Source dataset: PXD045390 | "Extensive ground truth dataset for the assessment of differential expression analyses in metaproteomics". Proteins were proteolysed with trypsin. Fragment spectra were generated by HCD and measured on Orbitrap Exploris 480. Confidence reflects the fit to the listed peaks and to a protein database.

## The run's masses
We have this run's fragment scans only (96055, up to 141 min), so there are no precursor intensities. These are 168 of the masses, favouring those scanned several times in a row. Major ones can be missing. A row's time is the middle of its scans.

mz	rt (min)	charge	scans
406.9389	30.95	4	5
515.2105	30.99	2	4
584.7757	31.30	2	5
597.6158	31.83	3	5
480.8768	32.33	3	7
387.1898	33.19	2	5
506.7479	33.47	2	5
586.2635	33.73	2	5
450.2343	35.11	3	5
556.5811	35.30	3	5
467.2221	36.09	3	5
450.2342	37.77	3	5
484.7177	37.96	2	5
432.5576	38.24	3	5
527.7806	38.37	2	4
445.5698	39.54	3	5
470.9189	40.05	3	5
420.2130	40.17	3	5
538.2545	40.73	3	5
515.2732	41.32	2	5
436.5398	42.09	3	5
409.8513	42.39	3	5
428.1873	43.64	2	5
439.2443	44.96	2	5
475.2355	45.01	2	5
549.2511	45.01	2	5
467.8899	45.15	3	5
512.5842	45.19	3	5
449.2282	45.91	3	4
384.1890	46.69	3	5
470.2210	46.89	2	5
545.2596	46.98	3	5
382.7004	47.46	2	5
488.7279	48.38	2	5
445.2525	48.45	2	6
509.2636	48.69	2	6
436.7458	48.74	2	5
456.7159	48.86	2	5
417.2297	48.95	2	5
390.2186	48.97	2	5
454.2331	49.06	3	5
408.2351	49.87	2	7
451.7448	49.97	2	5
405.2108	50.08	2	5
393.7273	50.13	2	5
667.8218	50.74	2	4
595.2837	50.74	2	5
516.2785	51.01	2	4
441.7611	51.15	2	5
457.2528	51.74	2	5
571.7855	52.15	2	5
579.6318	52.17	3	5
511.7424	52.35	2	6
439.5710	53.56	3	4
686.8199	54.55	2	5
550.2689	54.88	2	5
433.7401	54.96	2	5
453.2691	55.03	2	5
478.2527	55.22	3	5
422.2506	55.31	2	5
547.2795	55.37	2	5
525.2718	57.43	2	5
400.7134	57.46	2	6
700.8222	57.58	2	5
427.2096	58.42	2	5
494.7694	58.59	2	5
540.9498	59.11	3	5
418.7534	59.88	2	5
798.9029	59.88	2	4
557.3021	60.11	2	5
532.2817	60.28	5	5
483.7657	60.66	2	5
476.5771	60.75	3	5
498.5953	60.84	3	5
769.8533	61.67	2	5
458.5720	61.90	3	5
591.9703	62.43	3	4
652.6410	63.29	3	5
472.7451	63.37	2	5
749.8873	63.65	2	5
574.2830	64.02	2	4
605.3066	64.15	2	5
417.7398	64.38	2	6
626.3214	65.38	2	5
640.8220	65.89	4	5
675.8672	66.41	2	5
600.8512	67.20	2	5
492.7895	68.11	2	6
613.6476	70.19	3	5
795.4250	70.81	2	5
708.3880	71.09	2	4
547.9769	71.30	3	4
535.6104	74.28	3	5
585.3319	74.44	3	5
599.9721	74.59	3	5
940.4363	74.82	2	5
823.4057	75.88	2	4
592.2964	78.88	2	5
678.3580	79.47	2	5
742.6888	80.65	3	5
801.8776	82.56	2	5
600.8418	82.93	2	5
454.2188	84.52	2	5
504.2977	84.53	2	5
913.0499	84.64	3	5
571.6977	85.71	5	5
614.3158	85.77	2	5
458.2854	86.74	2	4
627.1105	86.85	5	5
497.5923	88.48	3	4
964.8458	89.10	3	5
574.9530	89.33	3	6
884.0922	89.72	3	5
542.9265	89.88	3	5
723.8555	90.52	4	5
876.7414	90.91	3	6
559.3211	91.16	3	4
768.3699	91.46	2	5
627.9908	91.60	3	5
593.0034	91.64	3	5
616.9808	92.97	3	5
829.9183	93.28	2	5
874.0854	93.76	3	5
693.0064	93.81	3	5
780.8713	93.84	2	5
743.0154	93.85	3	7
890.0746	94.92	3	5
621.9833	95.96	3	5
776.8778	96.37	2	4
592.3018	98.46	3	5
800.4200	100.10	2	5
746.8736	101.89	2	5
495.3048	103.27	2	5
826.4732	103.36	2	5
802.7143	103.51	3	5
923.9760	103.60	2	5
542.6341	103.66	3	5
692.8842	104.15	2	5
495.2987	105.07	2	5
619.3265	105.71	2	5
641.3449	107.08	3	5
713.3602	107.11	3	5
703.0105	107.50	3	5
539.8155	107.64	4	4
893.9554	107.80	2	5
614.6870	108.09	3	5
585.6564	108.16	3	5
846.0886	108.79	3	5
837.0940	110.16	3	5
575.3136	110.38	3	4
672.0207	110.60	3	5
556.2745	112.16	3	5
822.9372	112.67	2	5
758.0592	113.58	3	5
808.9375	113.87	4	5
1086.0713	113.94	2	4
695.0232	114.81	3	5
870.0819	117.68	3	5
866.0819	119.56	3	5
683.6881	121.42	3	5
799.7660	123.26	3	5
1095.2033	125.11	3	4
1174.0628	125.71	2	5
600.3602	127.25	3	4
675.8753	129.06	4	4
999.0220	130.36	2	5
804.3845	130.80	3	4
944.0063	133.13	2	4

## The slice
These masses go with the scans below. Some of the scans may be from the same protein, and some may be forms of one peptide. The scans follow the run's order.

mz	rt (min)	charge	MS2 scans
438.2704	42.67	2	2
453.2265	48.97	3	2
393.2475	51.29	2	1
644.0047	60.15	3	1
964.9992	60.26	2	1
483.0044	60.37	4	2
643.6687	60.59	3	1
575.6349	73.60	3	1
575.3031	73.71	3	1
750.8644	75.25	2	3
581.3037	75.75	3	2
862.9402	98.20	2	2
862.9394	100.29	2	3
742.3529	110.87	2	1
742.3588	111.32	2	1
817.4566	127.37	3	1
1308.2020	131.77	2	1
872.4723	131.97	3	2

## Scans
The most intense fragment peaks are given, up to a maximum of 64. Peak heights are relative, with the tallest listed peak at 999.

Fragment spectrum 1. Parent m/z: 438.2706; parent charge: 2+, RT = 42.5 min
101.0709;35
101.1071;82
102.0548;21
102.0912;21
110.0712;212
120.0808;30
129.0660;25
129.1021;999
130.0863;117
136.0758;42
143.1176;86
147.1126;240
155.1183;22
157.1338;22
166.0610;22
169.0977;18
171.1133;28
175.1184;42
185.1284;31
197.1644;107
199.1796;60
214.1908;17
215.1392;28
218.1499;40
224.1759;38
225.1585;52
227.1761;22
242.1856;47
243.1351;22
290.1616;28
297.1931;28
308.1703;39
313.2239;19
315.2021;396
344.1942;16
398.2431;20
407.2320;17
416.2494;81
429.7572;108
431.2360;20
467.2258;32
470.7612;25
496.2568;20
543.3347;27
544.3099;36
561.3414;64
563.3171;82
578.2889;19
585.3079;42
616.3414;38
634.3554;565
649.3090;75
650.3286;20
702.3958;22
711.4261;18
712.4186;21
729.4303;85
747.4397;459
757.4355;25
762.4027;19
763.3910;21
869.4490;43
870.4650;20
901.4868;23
Fragment matches: 147.11 -> y1; 218.15 -> y2; 315.20 -> y3; 416.25 -> y4; 563.32 -> y5; 634.36 -> y6; 747.44 -> y7; 242.19 -> b2; 313.22 -> b3; 561.34 -> b5; 729.43 -> b7; 129.10 -> y1-18; 130.09 -> y1-17; 297.19 -> y3-18; 398.24 -> y4-18; 616.34 -> y6-18; 224.18 -> b2-18; 225.16 -> b2-17; 543.33 -> b5-18; 544.31 -> b5-17; 711.43 -> b7-18; 101.11 -> a1; 214.19 -> a2; 429.76 -> parent-17^2; 157.13 -> int LA-28; 169.10 -> int PA; 185.13 -> int LA; 120.08 -> F immonium
Hits:
#1 KLAFTPAK: confident, 99%
Source protein: DNA-binding protein Hu-alpha (hupA2, Q1M9Z7, Rhizobium johnstonii)

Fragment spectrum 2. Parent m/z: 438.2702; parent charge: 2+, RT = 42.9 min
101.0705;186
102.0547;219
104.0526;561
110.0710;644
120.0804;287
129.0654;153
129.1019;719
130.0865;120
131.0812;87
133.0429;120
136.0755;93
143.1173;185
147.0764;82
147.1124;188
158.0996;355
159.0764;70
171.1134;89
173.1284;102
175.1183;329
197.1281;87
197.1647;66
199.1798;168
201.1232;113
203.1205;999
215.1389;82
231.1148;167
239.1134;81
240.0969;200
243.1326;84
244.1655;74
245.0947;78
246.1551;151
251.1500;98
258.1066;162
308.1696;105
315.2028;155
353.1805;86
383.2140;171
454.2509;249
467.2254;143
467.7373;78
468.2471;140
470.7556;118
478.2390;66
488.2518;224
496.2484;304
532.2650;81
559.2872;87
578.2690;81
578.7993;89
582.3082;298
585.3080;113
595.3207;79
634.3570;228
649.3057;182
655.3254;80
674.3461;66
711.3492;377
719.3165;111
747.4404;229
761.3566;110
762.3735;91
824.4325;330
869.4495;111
Same precursor as scan 1 and at about the same time. The peaks in common include that scan's y1, y3, y6 and y7.
Fragment matches: 147.11 -> y1; 315.20 -> y3; 634.36 -> y6; 747.44 -> y7; 129.10 -> y1-18; 130.09 -> y1-17; 201.12 -> y2-17; 120.08 -> F immonium
Hits:
#1 KLAFTPAK: probable, 85%
#2 anything else: unlikely, 15%
Source protein: DNA-binding protein Hu-alpha (hupA2, Q1M9Z7, Rhizobium johnstonii)

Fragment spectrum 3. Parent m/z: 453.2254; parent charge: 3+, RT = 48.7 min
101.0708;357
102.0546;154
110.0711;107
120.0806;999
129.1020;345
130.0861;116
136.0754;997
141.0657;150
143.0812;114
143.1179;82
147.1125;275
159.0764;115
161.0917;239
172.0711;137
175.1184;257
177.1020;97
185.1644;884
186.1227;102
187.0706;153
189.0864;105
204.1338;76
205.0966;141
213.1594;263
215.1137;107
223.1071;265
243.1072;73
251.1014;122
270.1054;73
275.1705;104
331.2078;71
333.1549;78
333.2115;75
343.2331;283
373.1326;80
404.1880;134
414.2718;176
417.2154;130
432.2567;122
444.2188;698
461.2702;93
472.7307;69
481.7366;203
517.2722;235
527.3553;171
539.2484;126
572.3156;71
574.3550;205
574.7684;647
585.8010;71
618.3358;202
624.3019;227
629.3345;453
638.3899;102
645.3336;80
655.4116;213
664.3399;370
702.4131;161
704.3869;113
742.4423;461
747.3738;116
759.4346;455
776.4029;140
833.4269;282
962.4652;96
Fragment matches: 147.11 -> y1; 343.23 -> y3; 444.22 -> y9^2; 143.08 -> b2; 129.10 -> y1-18; 130.09 -> y1-17; 186.12 -> a3
Hits:
#1 AAAADADAATADPVK: unlikely, 25%
#2 anything else: likely, 75%
Source protein: Uncharacterized protein (CHLRE_17g727850v5, A0A2K3CQS7, Chlamydomonas reinhardtii), if the peptide is right
Probable second peptide in the scan: FGQIQSVK, 2+, precursor 453.76. Ions: 205.10 -> b2; 333.15 -> b3; 333.21 -> y3; 461.27 -> y4; 574.36 -> y5; 702.41 -> y6; 759.43 -> y7

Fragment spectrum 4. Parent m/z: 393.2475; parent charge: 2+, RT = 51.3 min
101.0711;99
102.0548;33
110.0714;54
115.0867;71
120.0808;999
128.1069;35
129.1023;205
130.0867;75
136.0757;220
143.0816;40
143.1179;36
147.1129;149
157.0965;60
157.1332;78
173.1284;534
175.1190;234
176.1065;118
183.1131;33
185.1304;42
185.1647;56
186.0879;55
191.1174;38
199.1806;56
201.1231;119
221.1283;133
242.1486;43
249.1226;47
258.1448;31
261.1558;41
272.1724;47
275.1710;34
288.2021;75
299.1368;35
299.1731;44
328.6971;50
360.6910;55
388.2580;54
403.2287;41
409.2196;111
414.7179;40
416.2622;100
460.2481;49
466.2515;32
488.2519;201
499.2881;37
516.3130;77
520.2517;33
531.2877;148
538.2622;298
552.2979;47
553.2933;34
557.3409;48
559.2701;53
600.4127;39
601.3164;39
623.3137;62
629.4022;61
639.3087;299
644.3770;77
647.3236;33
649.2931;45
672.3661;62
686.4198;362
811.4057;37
Fragment matches: 147.11 -> y1; 275.17 -> y2; 388.26 -> y3; 516.31 -> y4; 629.40 -> y5; 686.42 -> y6; 157.10 -> b2; 130.09 -> y1-17; 258.14 -> y2-17; 499.29 -> y4-17; 129.10 -> a2; 101.07 -> Q immonium
Hits:
#1 VGLQLQK: probable, 90%

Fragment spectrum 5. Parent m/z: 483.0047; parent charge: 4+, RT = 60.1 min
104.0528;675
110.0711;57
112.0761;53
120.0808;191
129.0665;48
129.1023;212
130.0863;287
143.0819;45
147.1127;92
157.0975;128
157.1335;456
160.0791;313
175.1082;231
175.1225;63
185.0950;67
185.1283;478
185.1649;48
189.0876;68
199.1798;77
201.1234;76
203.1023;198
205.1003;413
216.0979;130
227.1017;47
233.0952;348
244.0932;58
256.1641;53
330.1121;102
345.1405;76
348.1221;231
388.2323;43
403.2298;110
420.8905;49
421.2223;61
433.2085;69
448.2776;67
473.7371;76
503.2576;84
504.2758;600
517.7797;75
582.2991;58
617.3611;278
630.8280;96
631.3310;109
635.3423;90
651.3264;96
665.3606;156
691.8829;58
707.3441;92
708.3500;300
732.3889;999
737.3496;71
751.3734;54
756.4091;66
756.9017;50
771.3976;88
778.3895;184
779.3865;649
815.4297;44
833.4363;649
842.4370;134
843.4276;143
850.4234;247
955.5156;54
Fragment matches: 147.11 -> y1; 448.28 -> y4; 771.40 -> y7; 842.44 -> y8; 955.52 -> y9; 635.34 -> y12^2; 691.88 -> y13^2; 756.41 -> y14^2; 203.10 -> b2; 129.10 -> y1-18; 130.09 -> y1-17; 185.10 -> b2-18; 175.11 -> a2; 110.07 -> H immonium
Hits:
#1 TTTNEIADKIAGEHSLTK: probable, 90%
Source protein: DNA-binding protein Hu-alpha (hupA2, Q1M9Z7, Rhizobium johnstonii)
Probable second peptide in the scan: LAAGFDVNR, 2+, precursor 481.76. Ions: 185.13 -> b2; 256.16 -> b3; 388.23 -> y3; 503.26 -> y4; 707.34 -> y6

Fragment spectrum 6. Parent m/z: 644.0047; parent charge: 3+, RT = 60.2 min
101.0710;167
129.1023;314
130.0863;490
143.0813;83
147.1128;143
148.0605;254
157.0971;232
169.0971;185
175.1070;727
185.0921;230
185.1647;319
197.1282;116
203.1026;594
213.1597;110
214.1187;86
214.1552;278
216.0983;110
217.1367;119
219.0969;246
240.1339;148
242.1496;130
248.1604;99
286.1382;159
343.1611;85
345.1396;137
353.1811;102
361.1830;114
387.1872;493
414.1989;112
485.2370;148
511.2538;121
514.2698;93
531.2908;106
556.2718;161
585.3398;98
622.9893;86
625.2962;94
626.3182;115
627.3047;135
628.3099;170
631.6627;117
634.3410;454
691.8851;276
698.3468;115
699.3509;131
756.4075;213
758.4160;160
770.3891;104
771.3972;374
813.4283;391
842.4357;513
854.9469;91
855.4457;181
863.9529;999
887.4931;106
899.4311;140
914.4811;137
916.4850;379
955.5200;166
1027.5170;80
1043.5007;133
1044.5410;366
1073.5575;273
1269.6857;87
Fragment matches: 147.11 -> y1; 248.16 -> y2; 585.34 -> y5; 771.40 -> y7; 842.44 -> y8; 955.52 -> y9; 1269.69 -> y12; 691.89 -> y13^2; 756.41 -> y14^2; 813.43 -> y15^2; 863.95 -> y16^2; 914.48 -> y17^2; 203.10 -> b2; 129.10 -> y1-18; 130.09 -> y1-17; 854.95 -> y16-18^2; 855.45 -> y16-17^2; 185.09 -> b2-18; 286.14 -> b3-18; 175.11 -> a2; 216.10 -> int TN; 242.15 -> int IAG; 345.14 -> int TNE
Hits:
#1 TTTNEIADKIAGEHSLTK at M+1: confident, 99%
Source protein: DNA-binding protein Hu-alpha (hupA2, Q1M9Z7, Rhizobium johnstonii)

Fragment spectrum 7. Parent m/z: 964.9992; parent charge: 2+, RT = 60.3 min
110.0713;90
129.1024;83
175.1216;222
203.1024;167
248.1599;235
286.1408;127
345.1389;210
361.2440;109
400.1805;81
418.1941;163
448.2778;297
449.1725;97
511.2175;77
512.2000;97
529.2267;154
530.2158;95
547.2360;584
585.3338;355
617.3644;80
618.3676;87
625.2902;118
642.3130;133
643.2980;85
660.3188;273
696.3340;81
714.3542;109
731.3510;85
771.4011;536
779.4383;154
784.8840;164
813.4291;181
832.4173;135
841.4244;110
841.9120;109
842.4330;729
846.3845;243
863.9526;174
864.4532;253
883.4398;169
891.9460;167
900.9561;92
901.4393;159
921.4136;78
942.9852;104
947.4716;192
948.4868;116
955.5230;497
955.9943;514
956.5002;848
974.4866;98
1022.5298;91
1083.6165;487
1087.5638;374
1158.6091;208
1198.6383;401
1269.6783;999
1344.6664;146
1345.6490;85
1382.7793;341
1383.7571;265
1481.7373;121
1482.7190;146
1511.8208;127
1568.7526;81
Same neutral mass as scan 5, in a different charge state and at about the same time. Shared peaks include that scan's b2, y4, y7, y8 and y9.
Fragment matches: 248.16 -> y2; 361.24 -> y3; 448.28 -> y4; 585.33 -> y5; 771.40 -> y7; 842.43 -> y8; 955.52 -> y9; 1083.62 -> y10; 1198.64 -> y11; 1269.68 -> y12; 1382.78 -> y13; 1511.82 -> y14; 813.43 -> y15^2; 863.95 -> y16^2; 203.10 -> b2; 418.19 -> b4; 547.24 -> b5; 660.32 -> b6; 731.35 -> b7; 846.38 -> b8; 974.49 -> b9; 1087.56 -> b10; 1158.61 -> b11; 1344.67 -> b13; 1481.74 -> b14; 1568.75 -> b15; 784.88 -> b15^2; 841.42 -> b16^2; 891.95 -> b17^2; 129.10 -> y1-18; 286.14 -> b3-18; 400.18 -> b4-18; 529.23 -> b5-18; 530.22 -> b5-17; 642.31 -> b6-18; 643.30 -> b6-17; 832.42 -> b16-18^2; 883.44 -> b17-17^2; 955.99 -> parent-18^2; 956.50 -> parent-17^2; 345.14 -> int TNE; 110.07 -> H immonium; 864.45 -> y16^2 M+1
Hits:
#1 TTTNEIADKIAGEHSLTK: confident, 99%
Source protein: DNA-binding protein Hu-alpha (hupA2, Q1M9Z7, Rhizobium johnstonii)

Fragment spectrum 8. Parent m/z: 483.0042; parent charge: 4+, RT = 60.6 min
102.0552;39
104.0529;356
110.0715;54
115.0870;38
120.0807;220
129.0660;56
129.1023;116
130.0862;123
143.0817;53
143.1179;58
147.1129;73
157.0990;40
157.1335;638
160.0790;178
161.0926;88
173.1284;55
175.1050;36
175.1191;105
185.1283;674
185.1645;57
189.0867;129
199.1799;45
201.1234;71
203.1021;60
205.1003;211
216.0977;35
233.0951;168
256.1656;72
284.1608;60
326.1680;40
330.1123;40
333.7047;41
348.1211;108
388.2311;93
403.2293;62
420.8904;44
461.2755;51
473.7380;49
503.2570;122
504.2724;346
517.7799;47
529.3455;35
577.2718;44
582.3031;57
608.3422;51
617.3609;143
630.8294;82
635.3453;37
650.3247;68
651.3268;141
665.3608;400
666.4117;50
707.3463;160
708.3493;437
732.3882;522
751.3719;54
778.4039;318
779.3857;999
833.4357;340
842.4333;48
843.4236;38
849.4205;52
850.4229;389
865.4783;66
Same precursor as scan 5 and at about the same time. Recurring here: scan 5's b2, y1, y8 and y12^2.
Fragment matches: 147.11 -> y1; 842.43 -> y8; 635.35 -> y12^2; 203.10 -> b2; 129.10 -> y1-18; 130.09 -> y1-17; 284.16 -> y5-18^2; 175.11 -> a2; 102.06 -> E immonium; 110.07 -> H immonium
Hits:
#1 TTTNEIADKIAGEHSLTK: possible, 60%
#2 anything else: possible, 40%
Source protein: DNA-binding protein Hu-alpha (hupA2, Q1M9Z7, Rhizobium johnstonii), if the peptide is right
Probable second peptide in the scan: LAAGFDVNR, 2+, precursor 481.76. Ions: 175.12 -> y1; 185.13 -> b2; 256.17 -> b3; 388.23 -> y3; 503.26 -> y4; 650.32 -> y5; 707.35 -> y6; 849.42 -> y8

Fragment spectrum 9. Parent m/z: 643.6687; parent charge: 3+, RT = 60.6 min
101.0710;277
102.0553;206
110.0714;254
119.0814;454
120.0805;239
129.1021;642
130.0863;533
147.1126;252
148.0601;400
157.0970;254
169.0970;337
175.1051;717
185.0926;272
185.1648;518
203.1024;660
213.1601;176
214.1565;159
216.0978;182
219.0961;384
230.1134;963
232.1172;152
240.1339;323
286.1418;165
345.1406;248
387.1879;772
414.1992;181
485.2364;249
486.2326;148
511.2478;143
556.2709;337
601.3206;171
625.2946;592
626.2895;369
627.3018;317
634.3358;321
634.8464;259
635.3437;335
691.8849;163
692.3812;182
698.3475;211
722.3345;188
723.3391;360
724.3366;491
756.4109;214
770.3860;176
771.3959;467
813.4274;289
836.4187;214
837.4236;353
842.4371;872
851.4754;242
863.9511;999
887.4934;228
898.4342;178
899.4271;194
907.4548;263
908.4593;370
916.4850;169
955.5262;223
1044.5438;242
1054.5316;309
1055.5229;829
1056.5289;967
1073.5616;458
Same neutral mass as scan 7, in a different charge state and at about the same time. Shared peaks include scan 7's b2, y7, y8, y9, y15^2 and y16^2.
Fragment matches: 147.11 -> y1; 771.40 -> y7; 842.44 -> y8; 955.53 -> y9; 635.34 -> y12^2; 691.88 -> y13^2; 756.41 -> y14^2; 813.43 -> y15^2; 863.95 -> y16^2; 203.10 -> b2; 129.10 -> y1-18; 130.09 -> y1-17; 185.09 -> b2-18; 286.14 -> b3-18; 175.11 -> a2; 345.14 -> int TNE; 102.06 -> E immonium; 110.07 -> H immonium; 692.38 -> y13^2 M+1
Hits:
#1 TTTNEIADKIAGEHSLTK: confident, 99%
Source protein: DNA-binding protein Hu-alpha (hupA2, Q1M9Z7, Rhizobium johnstonii)

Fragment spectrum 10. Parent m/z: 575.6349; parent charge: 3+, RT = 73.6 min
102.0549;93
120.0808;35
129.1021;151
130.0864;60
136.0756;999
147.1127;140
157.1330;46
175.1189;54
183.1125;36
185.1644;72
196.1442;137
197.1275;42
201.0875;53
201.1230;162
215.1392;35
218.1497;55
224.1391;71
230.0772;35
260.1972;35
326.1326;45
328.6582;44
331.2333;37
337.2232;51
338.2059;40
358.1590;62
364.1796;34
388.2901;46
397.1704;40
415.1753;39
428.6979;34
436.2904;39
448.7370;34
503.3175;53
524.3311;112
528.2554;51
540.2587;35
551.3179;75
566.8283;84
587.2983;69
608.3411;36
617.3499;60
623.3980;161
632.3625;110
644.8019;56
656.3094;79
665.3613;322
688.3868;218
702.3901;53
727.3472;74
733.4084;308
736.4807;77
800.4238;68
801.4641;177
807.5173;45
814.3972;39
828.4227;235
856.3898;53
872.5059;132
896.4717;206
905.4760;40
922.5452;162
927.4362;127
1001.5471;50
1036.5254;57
Fragment matches: 147.11 -> y1; 260.20 -> y2; 388.29 -> y3; 503.32 -> y4; 632.36 -> y5; 733.41 -> y6; 896.47 -> y7; 448.74 -> y7^2; 587.30 -> y10^2; 644.80 -> y11^2; 338.21 -> b3; 129.10 -> y1-18; 130.09 -> y1-17; 197.13 -> a2; 230.08 -> int DGG; 102.05 -> E immonium; 136.08 -> Y immonium
Hits:
#1 (-17.03)-QILVDGGYYTEDKLK: probable, 90%
Source protein: Solute-binding component of ABC transporter (RL3617, Q1MD71, Rhizobium johnstonii)
Probable second peptide in the scan: QRNEQAEAIAEELVK, 3+, precursor 576.63. Ions: 528.26 -> b4; 617.35 -> y5; 656.31 -> b5; 688.39 -> y6; 727.35 -> b6; 856.39 -> b7; 872.51 -> y8; 1001.55 -> y9

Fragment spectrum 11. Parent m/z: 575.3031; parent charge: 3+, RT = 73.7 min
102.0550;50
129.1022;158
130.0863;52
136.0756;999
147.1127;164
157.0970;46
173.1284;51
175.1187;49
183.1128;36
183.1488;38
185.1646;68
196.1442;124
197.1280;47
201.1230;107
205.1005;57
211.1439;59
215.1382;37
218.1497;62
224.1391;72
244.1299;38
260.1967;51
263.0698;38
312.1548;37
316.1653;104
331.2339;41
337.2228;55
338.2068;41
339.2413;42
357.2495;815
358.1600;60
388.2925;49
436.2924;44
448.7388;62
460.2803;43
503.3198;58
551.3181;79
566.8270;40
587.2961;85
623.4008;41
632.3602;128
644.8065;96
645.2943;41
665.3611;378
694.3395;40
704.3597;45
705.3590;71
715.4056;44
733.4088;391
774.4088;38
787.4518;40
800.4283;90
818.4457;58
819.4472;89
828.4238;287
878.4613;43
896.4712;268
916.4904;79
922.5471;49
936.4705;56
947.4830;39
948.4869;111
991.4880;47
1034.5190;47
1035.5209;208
Fragment matches: no assignments
Hits: not identified

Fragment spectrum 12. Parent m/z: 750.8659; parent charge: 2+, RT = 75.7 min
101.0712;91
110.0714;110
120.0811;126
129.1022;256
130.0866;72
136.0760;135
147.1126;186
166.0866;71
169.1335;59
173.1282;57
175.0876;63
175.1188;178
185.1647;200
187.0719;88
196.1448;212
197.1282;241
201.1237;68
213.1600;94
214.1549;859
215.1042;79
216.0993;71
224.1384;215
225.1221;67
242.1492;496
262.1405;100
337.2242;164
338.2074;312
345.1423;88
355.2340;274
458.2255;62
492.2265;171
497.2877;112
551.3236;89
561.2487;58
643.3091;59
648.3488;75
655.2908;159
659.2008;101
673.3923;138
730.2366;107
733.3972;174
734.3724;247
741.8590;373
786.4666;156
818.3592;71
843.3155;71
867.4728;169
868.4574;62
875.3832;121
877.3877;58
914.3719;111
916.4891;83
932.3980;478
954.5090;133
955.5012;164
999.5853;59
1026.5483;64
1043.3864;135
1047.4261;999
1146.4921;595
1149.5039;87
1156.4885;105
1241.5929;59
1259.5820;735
Fragment matches: 147.11 -> y1; 262.14 -> y2; 492.23 -> y4; 655.29 -> y5; 818.36 -> y6; 875.38 -> y7; 932.40 -> y8; 1047.43 -> y9; 1146.49 -> y10; 1259.58 -> y11; 242.15 -> b2; 355.23 -> b3; 129.10 -> y1-18; 130.09 -> y1-17; 224.14 -> b2-18; 225.12 -> b2-17; 337.22 -> b3-18; 338.21 -> b3-17; 551.32 -> b5-18; 101.07 -> a1; 214.15 -> a2; 741.86 -> parent-18^2; 185.16 -> int LV-28; 213.16 -> int LV; 215.10 -> int VD; 136.08 -> Y immonium
Hits:
#1 QILVDGGYYTEDK: confident, 99%
Source protein: Solute-binding component of ABC transporter (RL3617, Q1MD71, Rhizobium johnstonii)

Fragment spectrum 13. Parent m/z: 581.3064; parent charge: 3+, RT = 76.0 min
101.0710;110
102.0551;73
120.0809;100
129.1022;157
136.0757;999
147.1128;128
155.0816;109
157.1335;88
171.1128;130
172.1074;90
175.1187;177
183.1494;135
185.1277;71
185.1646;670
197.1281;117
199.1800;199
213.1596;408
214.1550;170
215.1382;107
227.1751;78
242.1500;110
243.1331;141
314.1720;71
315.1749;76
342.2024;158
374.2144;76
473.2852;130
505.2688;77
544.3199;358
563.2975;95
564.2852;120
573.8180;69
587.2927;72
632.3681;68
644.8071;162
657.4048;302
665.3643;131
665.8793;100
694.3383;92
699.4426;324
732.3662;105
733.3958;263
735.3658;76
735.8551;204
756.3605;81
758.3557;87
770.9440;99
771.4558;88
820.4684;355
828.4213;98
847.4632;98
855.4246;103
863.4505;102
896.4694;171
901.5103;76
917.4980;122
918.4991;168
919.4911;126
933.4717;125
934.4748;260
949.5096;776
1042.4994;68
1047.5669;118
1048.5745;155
Against scan 10, this peptide measures about 17.01 Da heavier. Recurring here: that scan's y1, y5, y7, y10^2 and y11^2.
Fragment matches: 147.11 -> y1; 632.37 -> y5; 896.47 -> y7; 587.29 -> y10^2; 644.81 -> y11^2; 694.34 -> y12^2; 242.15 -> b2; 129.10 -> y1-18; 1042.50 -> y8-17; 665.36 -> b7-18; 828.42 -> b8-18; 101.07 -> a1; 214.16 -> a2; 102.06 -> E immonium; 136.08 -> Y immonium
Hits:
#1 QILVDGGYYTEDKLK: confident, 99%
Source protein: Solute-binding component of ABC transporter (RL3617, Q1MD71, Rhizobium johnstonii)
Probable second peptide in the scan: IVEYLAVQAR, 2+, precursor 581.33. Ions: 175.12 -> y1; 213.16 -> b2; 342.20 -> b3; 374.21 -> y3; 473.29 -> y4; 505.27 -> b4; 544.32 -> y5; 657.40 -> y6; 820.47 -> y7; 949.51 -> y8; 1048.57 -> y9

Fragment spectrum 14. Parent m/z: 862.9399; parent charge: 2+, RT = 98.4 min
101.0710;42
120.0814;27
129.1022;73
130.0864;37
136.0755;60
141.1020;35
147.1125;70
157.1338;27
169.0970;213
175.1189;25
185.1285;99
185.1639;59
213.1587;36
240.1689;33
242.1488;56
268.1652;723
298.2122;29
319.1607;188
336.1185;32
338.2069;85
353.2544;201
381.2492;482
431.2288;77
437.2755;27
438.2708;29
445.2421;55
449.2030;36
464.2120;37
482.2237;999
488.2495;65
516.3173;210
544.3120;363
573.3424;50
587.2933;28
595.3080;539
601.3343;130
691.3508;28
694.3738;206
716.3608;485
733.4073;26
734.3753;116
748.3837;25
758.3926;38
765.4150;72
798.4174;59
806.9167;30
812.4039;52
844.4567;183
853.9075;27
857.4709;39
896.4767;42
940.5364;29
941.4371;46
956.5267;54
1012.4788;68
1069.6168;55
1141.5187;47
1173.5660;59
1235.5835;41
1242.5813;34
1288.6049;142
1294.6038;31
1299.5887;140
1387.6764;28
Fragment matches: 147.11 -> y1; 733.41 -> y6; 896.48 -> y7; 587.29 -> y10^2; 1288.60 -> y11; 1387.68 -> y12; 338.21 -> b3; 437.28 -> b4; 129.10 -> y1-18; 130.09 -> y1-17; 798.42 -> y14-18^2; 136.08 -> Y immonium
Hits:
#1 Q(-17.03)ILVDGGYYTEDKLK: unlikely, 25%
#2 anything else: likely, 75%
Source protein: Solute-binding component of ABC transporter (RL3617, Q1MD71, Rhizobium johnstonii), if the peptide is right

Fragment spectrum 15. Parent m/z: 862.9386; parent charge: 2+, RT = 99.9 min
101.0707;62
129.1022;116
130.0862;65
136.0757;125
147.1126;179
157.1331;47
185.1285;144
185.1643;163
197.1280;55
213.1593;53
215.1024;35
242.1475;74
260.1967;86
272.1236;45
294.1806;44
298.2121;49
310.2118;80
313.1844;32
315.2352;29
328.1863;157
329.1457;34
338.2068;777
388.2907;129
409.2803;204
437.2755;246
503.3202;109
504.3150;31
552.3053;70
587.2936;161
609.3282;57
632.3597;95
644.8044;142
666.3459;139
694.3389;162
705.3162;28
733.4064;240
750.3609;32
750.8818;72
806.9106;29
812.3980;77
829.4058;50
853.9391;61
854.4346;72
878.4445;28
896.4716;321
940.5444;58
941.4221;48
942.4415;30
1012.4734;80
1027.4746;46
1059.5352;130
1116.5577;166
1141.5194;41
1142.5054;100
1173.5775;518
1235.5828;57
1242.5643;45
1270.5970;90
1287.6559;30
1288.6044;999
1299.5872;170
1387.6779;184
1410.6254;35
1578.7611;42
The same neutral mass as scan 10, at another charge, but 26 min later. The peaks in common include that scan's y2, y3, y4, y5, y6, y7, y10^2 and y11^2.
Fragment matches: 147.11 -> y1; 260.20 -> y2; 388.29 -> y3; 503.32 -> y4; 632.36 -> y5; 733.41 -> y6; 896.47 -> y7; 1059.54 -> y8; 1116.56 -> y9; 1173.58 -> y10; 587.29 -> y10^2; 1288.60 -> y11; 644.80 -> y11^2; 1387.68 -> y12; 694.34 -> y12^2; 750.88 -> y13^2; 338.21 -> b3; 437.28 -> b4; 552.31 -> b5; 609.33 -> b6; 666.35 -> b7; 829.41 -> b8; 1578.76 -> b14; 129.10 -> y1-18; 130.09 -> y1-17; 1270.60 -> y11-18; 197.13 -> a2; 310.21 -> a3; 409.28 -> a4; 853.94 -> parent-18^2; 854.43 -> parent-17^2; 185.16 -> int LV-28; 213.16 -> int LV; 215.10 -> int VD; 272.12 -> int VDG; 328.19 -> int LVD; 329.15 -> int VDGG; 101.07 -> Q immonium; 136.08 -> Y immonium
Hits:
#1 (-17.03)-QILVDGGYYTEDKLK: confident, 99%
Source protein: Solute-binding component of ABC transporter (RL3617, Q1MD71, Rhizobium johnstonii)
Probable second peptide in the scan: IALQGTEAEGM(+15.99)SNLFK, 2+, precursor 862.93. Ions: 185.13 -> b2; 294.18 -> y2; 298.21 -> b3; 812.40 -> y7; 1012.47 -> y9; 1141.52 -> y10; 1242.56 -> y11; 1299.59 -> y12

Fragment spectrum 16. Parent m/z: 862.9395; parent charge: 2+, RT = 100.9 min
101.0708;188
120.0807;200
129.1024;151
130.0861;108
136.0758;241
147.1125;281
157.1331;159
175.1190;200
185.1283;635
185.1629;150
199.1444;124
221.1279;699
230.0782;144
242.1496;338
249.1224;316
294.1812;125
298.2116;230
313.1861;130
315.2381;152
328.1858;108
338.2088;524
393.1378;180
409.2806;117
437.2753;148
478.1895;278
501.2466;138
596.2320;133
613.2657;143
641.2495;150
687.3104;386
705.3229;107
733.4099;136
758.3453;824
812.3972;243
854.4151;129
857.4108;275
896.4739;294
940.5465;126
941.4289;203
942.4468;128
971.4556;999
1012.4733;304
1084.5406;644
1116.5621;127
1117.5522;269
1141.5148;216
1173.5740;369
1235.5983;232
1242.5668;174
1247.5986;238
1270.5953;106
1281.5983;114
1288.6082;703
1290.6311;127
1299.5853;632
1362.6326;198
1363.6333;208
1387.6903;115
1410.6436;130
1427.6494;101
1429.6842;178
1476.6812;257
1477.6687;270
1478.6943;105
Fragment matches: 147.11 -> y1; 733.41 -> y6; 896.47 -> y7; 1116.56 -> y9; 1173.57 -> y10; 1288.61 -> y11; 1387.69 -> y12; 338.21 -> b3; 437.28 -> b4; 129.10 -> y1-18; 130.09 -> y1-17; 1270.60 -> y11-18; 812.40 -> b8-17; 409.28 -> a4; 854.42 -> parent-17^2; 230.08 -> int DGG; 328.19 -> int LVD; 393.14 -> int DGGY; 136.08 -> Y immonium
Hits:
#1 Q(-17.03)ILVDGGYYTEDKLK: possible, 50%
#2 anything else: possible, 50%
Source protein: Solute-binding component of ABC transporter (RL3617, Q1MD71, Rhizobium johnstonii), if the peptide is right

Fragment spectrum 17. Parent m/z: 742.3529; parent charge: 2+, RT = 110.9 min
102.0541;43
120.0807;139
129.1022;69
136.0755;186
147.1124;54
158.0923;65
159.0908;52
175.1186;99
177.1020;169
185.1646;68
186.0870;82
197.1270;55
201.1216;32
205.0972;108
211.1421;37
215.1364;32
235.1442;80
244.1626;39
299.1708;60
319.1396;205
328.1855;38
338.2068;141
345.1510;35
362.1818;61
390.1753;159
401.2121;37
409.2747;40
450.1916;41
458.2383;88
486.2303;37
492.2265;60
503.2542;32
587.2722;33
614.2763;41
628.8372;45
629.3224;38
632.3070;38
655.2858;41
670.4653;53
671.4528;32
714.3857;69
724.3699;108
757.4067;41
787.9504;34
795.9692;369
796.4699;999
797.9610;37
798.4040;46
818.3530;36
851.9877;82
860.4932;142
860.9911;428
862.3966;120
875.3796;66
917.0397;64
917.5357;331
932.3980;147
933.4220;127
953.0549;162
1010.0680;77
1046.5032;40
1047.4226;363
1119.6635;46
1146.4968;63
Relative to scan 12, the neutral mass is about 17.03 Da lighter. Shared peaks include scan 12's y1, y4, y5, y6, y7, y8, y9 and y10. Moved by the same mass: scan 12's b3 to 338.21.
Fragment matches: 147.11 -> y1; 492.23 -> y4; 655.29 -> y5; 818.35 -> y6; 875.38 -> y7; 932.40 -> y8; 1047.42 -> y9; 1146.50 -> y10; 338.21 -> b3; 129.10 -> y1-18; 197.13 -> a2; 102.05 -> E immonium; 136.08 -> Y immonium
Hits:
#1 (-17.03)-QILVDGGYYTEDK: confident, 99%
Source protein: Solute-binding component of ABC transporter (RL3617, Q1MD71, Rhizobium johnstonii)

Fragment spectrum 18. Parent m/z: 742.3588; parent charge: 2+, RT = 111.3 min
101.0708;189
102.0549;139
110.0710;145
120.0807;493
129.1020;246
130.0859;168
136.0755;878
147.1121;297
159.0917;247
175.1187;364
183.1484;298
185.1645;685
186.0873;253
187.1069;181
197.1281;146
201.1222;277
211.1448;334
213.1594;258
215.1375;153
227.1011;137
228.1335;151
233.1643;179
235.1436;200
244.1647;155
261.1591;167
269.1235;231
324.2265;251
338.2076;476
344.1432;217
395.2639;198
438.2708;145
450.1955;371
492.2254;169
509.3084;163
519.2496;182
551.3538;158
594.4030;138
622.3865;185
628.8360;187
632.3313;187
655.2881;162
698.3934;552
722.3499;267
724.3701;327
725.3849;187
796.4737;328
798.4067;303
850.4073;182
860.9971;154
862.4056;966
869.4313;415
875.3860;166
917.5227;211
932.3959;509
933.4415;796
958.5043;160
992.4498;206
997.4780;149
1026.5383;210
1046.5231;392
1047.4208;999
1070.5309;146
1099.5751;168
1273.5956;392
The same precursor as scan 17 and at about the same time. Recurring here: that scan's b3, y1, y4, y5, y7, y8 and y9.
Fragment matches: 147.11 -> y1; 492.23 -> y4; 655.29 -> y5; 875.39 -> y7; 932.40 -> y8; 1047.42 -> y9; 338.21 -> b3; 129.10 -> y1-18; 130.09 -> y1-17; 197.13 -> a2; 101.07 -> Q immonium; 102.05 -> E immonium; 136.08 -> Y immonium
Hits:
#1 (-17.03)-QILVDGGYYTEDK: probable, 90%
Source protein: Solute-binding component of ABC transporter (RL3617, Q1MD71, Rhizobium johnstonii)

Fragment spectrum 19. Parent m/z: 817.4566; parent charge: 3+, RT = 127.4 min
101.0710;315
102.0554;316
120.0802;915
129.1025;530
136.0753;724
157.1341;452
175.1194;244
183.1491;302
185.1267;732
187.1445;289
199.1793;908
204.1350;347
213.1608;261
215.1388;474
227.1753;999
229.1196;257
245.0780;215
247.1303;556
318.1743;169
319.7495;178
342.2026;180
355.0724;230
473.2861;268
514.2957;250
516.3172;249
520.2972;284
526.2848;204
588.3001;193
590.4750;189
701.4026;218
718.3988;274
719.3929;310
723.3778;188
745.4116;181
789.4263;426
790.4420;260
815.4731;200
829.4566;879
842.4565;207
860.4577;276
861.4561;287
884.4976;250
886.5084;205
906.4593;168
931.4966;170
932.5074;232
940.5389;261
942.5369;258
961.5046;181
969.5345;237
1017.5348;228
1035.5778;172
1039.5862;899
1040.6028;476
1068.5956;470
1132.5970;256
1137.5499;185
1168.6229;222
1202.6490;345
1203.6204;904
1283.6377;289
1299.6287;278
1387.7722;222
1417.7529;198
Fragment matches: no assignments
Hits: unidentified

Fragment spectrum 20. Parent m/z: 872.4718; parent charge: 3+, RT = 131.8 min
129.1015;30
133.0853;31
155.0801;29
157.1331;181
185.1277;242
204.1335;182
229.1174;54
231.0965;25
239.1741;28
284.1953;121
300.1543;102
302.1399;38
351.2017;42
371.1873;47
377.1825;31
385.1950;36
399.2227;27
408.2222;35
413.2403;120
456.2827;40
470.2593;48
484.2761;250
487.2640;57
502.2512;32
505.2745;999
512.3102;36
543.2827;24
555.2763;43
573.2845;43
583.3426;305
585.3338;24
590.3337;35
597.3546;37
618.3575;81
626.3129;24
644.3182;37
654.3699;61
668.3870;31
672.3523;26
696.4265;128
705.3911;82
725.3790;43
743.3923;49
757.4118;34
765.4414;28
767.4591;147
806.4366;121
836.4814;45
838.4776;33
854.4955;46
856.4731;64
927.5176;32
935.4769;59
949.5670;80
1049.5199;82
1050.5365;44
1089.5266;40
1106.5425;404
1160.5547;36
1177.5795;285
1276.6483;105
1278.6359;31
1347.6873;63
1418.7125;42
Fragment matches: 204.13 -> y2; 351.20 -> y3; 408.22 -> y4; 505.27 -> y5; 618.36 -> y6; 705.39 -> y7; 806.44 -> y8; 935.48 -> y9; 1049.52 -> y10; 1106.54 -> y11; 1177.58 -> y12; 1276.65 -> y13; 1347.69 -> y14; 1418.71 -> y15; 185.13 -> b2; 284.20 -> b3; 413.24 -> b4; 484.28 -> b5; 583.34 -> b6; 696.43 -> b7; 767.46 -> b8; 854.50 -> b9; 129.10 -> y1-18; 1089.53 -> y11-17; 1160.55 -> y12-17; 836.48 -> b9-18; 949.57 -> b10-18; 157.13 -> a2; 456.28 -> a5; 155.08 -> int PG; 229.12 -> int VE; 231.10 -> int TE; 300.15 -> int VEA; 399.22 -> int VEAV
Hits:
#1 AIVEAVIASITEAAVAGNETSLPGFGK: confident, 99%
Source protein: DNA-binding protein Hu-alpha (hupA2, Q1M9Z7, Rhizobium johnstonii)

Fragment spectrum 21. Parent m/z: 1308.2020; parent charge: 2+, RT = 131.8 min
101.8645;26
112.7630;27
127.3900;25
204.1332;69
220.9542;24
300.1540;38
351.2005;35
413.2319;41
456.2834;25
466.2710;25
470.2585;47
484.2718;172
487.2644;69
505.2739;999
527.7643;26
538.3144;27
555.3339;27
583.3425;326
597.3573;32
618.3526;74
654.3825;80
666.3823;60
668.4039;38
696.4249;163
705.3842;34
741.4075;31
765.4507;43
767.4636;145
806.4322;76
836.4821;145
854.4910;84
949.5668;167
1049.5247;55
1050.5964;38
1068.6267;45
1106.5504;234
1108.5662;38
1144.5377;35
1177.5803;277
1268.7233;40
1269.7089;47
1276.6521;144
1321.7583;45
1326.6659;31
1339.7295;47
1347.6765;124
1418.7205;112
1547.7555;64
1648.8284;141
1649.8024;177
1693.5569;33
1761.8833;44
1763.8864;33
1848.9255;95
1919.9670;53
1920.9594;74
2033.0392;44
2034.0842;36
The same neutral mass as scan 20, at another charge and at about the same time. Shared peaks include that scan's y7, y8, y10, y11, y12, y13, y14 and y15.
Fragment matches: 204.13 -> y2; 351.20 -> y3; 505.27 -> y5; 618.35 -> y6; 705.38 -> y7; 806.43 -> y8; 1049.52 -> y10; 1106.55 -> y11; 1177.58 -> y12; 1276.65 -> y13; 1347.68 -> y14; 1418.72 -> y15; 1547.76 -> y16; 1648.83 -> y17; 1761.88 -> y18; 1848.93 -> y19; 1919.97 -> y20; 2033.04 -> y21; 413.23 -> b4; 484.27 -> b5; 583.34 -> b6; 696.42 -> b7; 767.46 -> b8; 854.49 -> b9; 1068.63 -> b11; 1268.72 -> b13; 1339.73 -> b14; 466.27 -> b5-18; 836.48 -> b9-18; 949.57 -> b10-18; 1050.60 -> b11-18; 1321.76 -> b14-18; 300.15 -> int VEA; 1920.96 -> y20 M+1
Hits:
#1 AIVEAVIASITEAAVAGNETSLPGFGK: confident, 99%
Source protein: DNA-binding protein Hu-alpha (hupA2, Q1M9Z7, Rhizobium johnstonii)

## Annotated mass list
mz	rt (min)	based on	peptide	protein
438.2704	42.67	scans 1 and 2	KLAFTPAK	hupA2
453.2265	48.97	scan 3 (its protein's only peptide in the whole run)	AAAADADAATADPVK (only a guess)	Uncharacterized protein (A0A2K3CQS7), if the peptide is right (rests on one peptide)
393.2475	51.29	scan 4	VGLQLQK	-
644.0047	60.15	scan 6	TTTNEIADKIAGEHSLTK at M+1	hupA2
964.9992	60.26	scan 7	TTTNEIADKIAGEHSLTK	hupA2
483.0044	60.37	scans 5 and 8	TTTNEIADKIAGEHSLTK	hupA2
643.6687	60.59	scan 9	TTTNEIADKIAGEHSLTK	hupA2
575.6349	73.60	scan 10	(-17.03)-QILVDGGYYTEDKLK	Solute-binding component of ABC transporter (Q1MD71)
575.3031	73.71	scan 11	unknown	-
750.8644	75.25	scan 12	QILVDGGYYTEDK	Solute-binding component of ABC transporter (Q1MD71)
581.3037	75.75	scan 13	QILVDGGYYTEDKLK	Solute-binding component of ABC transporter (Q1MD71)
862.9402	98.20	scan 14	Q(-17.03)ILVDGGYYTEDKLK (only a guess)	Solute-binding component of ABC transporter (Q1MD71), if the peptide is right
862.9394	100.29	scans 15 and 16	(-17.03)-QILVDGGYYTEDKLK	Solute-binding component of ABC transporter (Q1MD71)
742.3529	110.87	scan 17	(-17.03)-QILVDGGYYTEDK	Solute-binding component of ABC transporter (Q1MD71)
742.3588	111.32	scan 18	(-17.03)-QILVDGGYYTEDK	Solute-binding component of ABC transporter (Q1MD71)
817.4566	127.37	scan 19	unknown	-
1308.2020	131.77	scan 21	AIVEAVIASITEAAVAGNETSLPGFGK	hupA2
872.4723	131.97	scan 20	AIVEAVIASITEAAVAGNETSLPGFGK	hupA2

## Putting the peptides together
- Scans 1, 2, 5, 6, 7, 9, 20 and 21: 3 peptides of DNA-binding protein Hu-alpha (hupA2, Q1M9Z7, Rhizobium johnstonii). These scans cover residues 2-19, 24-50 and 77-84 of its 92 residues. Scan 8 may belong here too.
- Scans 10, 12, 13, 15, 17 and 18: 2 peptides of Solute-binding component of ABC transporter (RL3617, Q1MD71, Rhizobium johnstonii). These scans cover residues 340-354 of its 354 residues. Scans 14 and 16 may belong here too.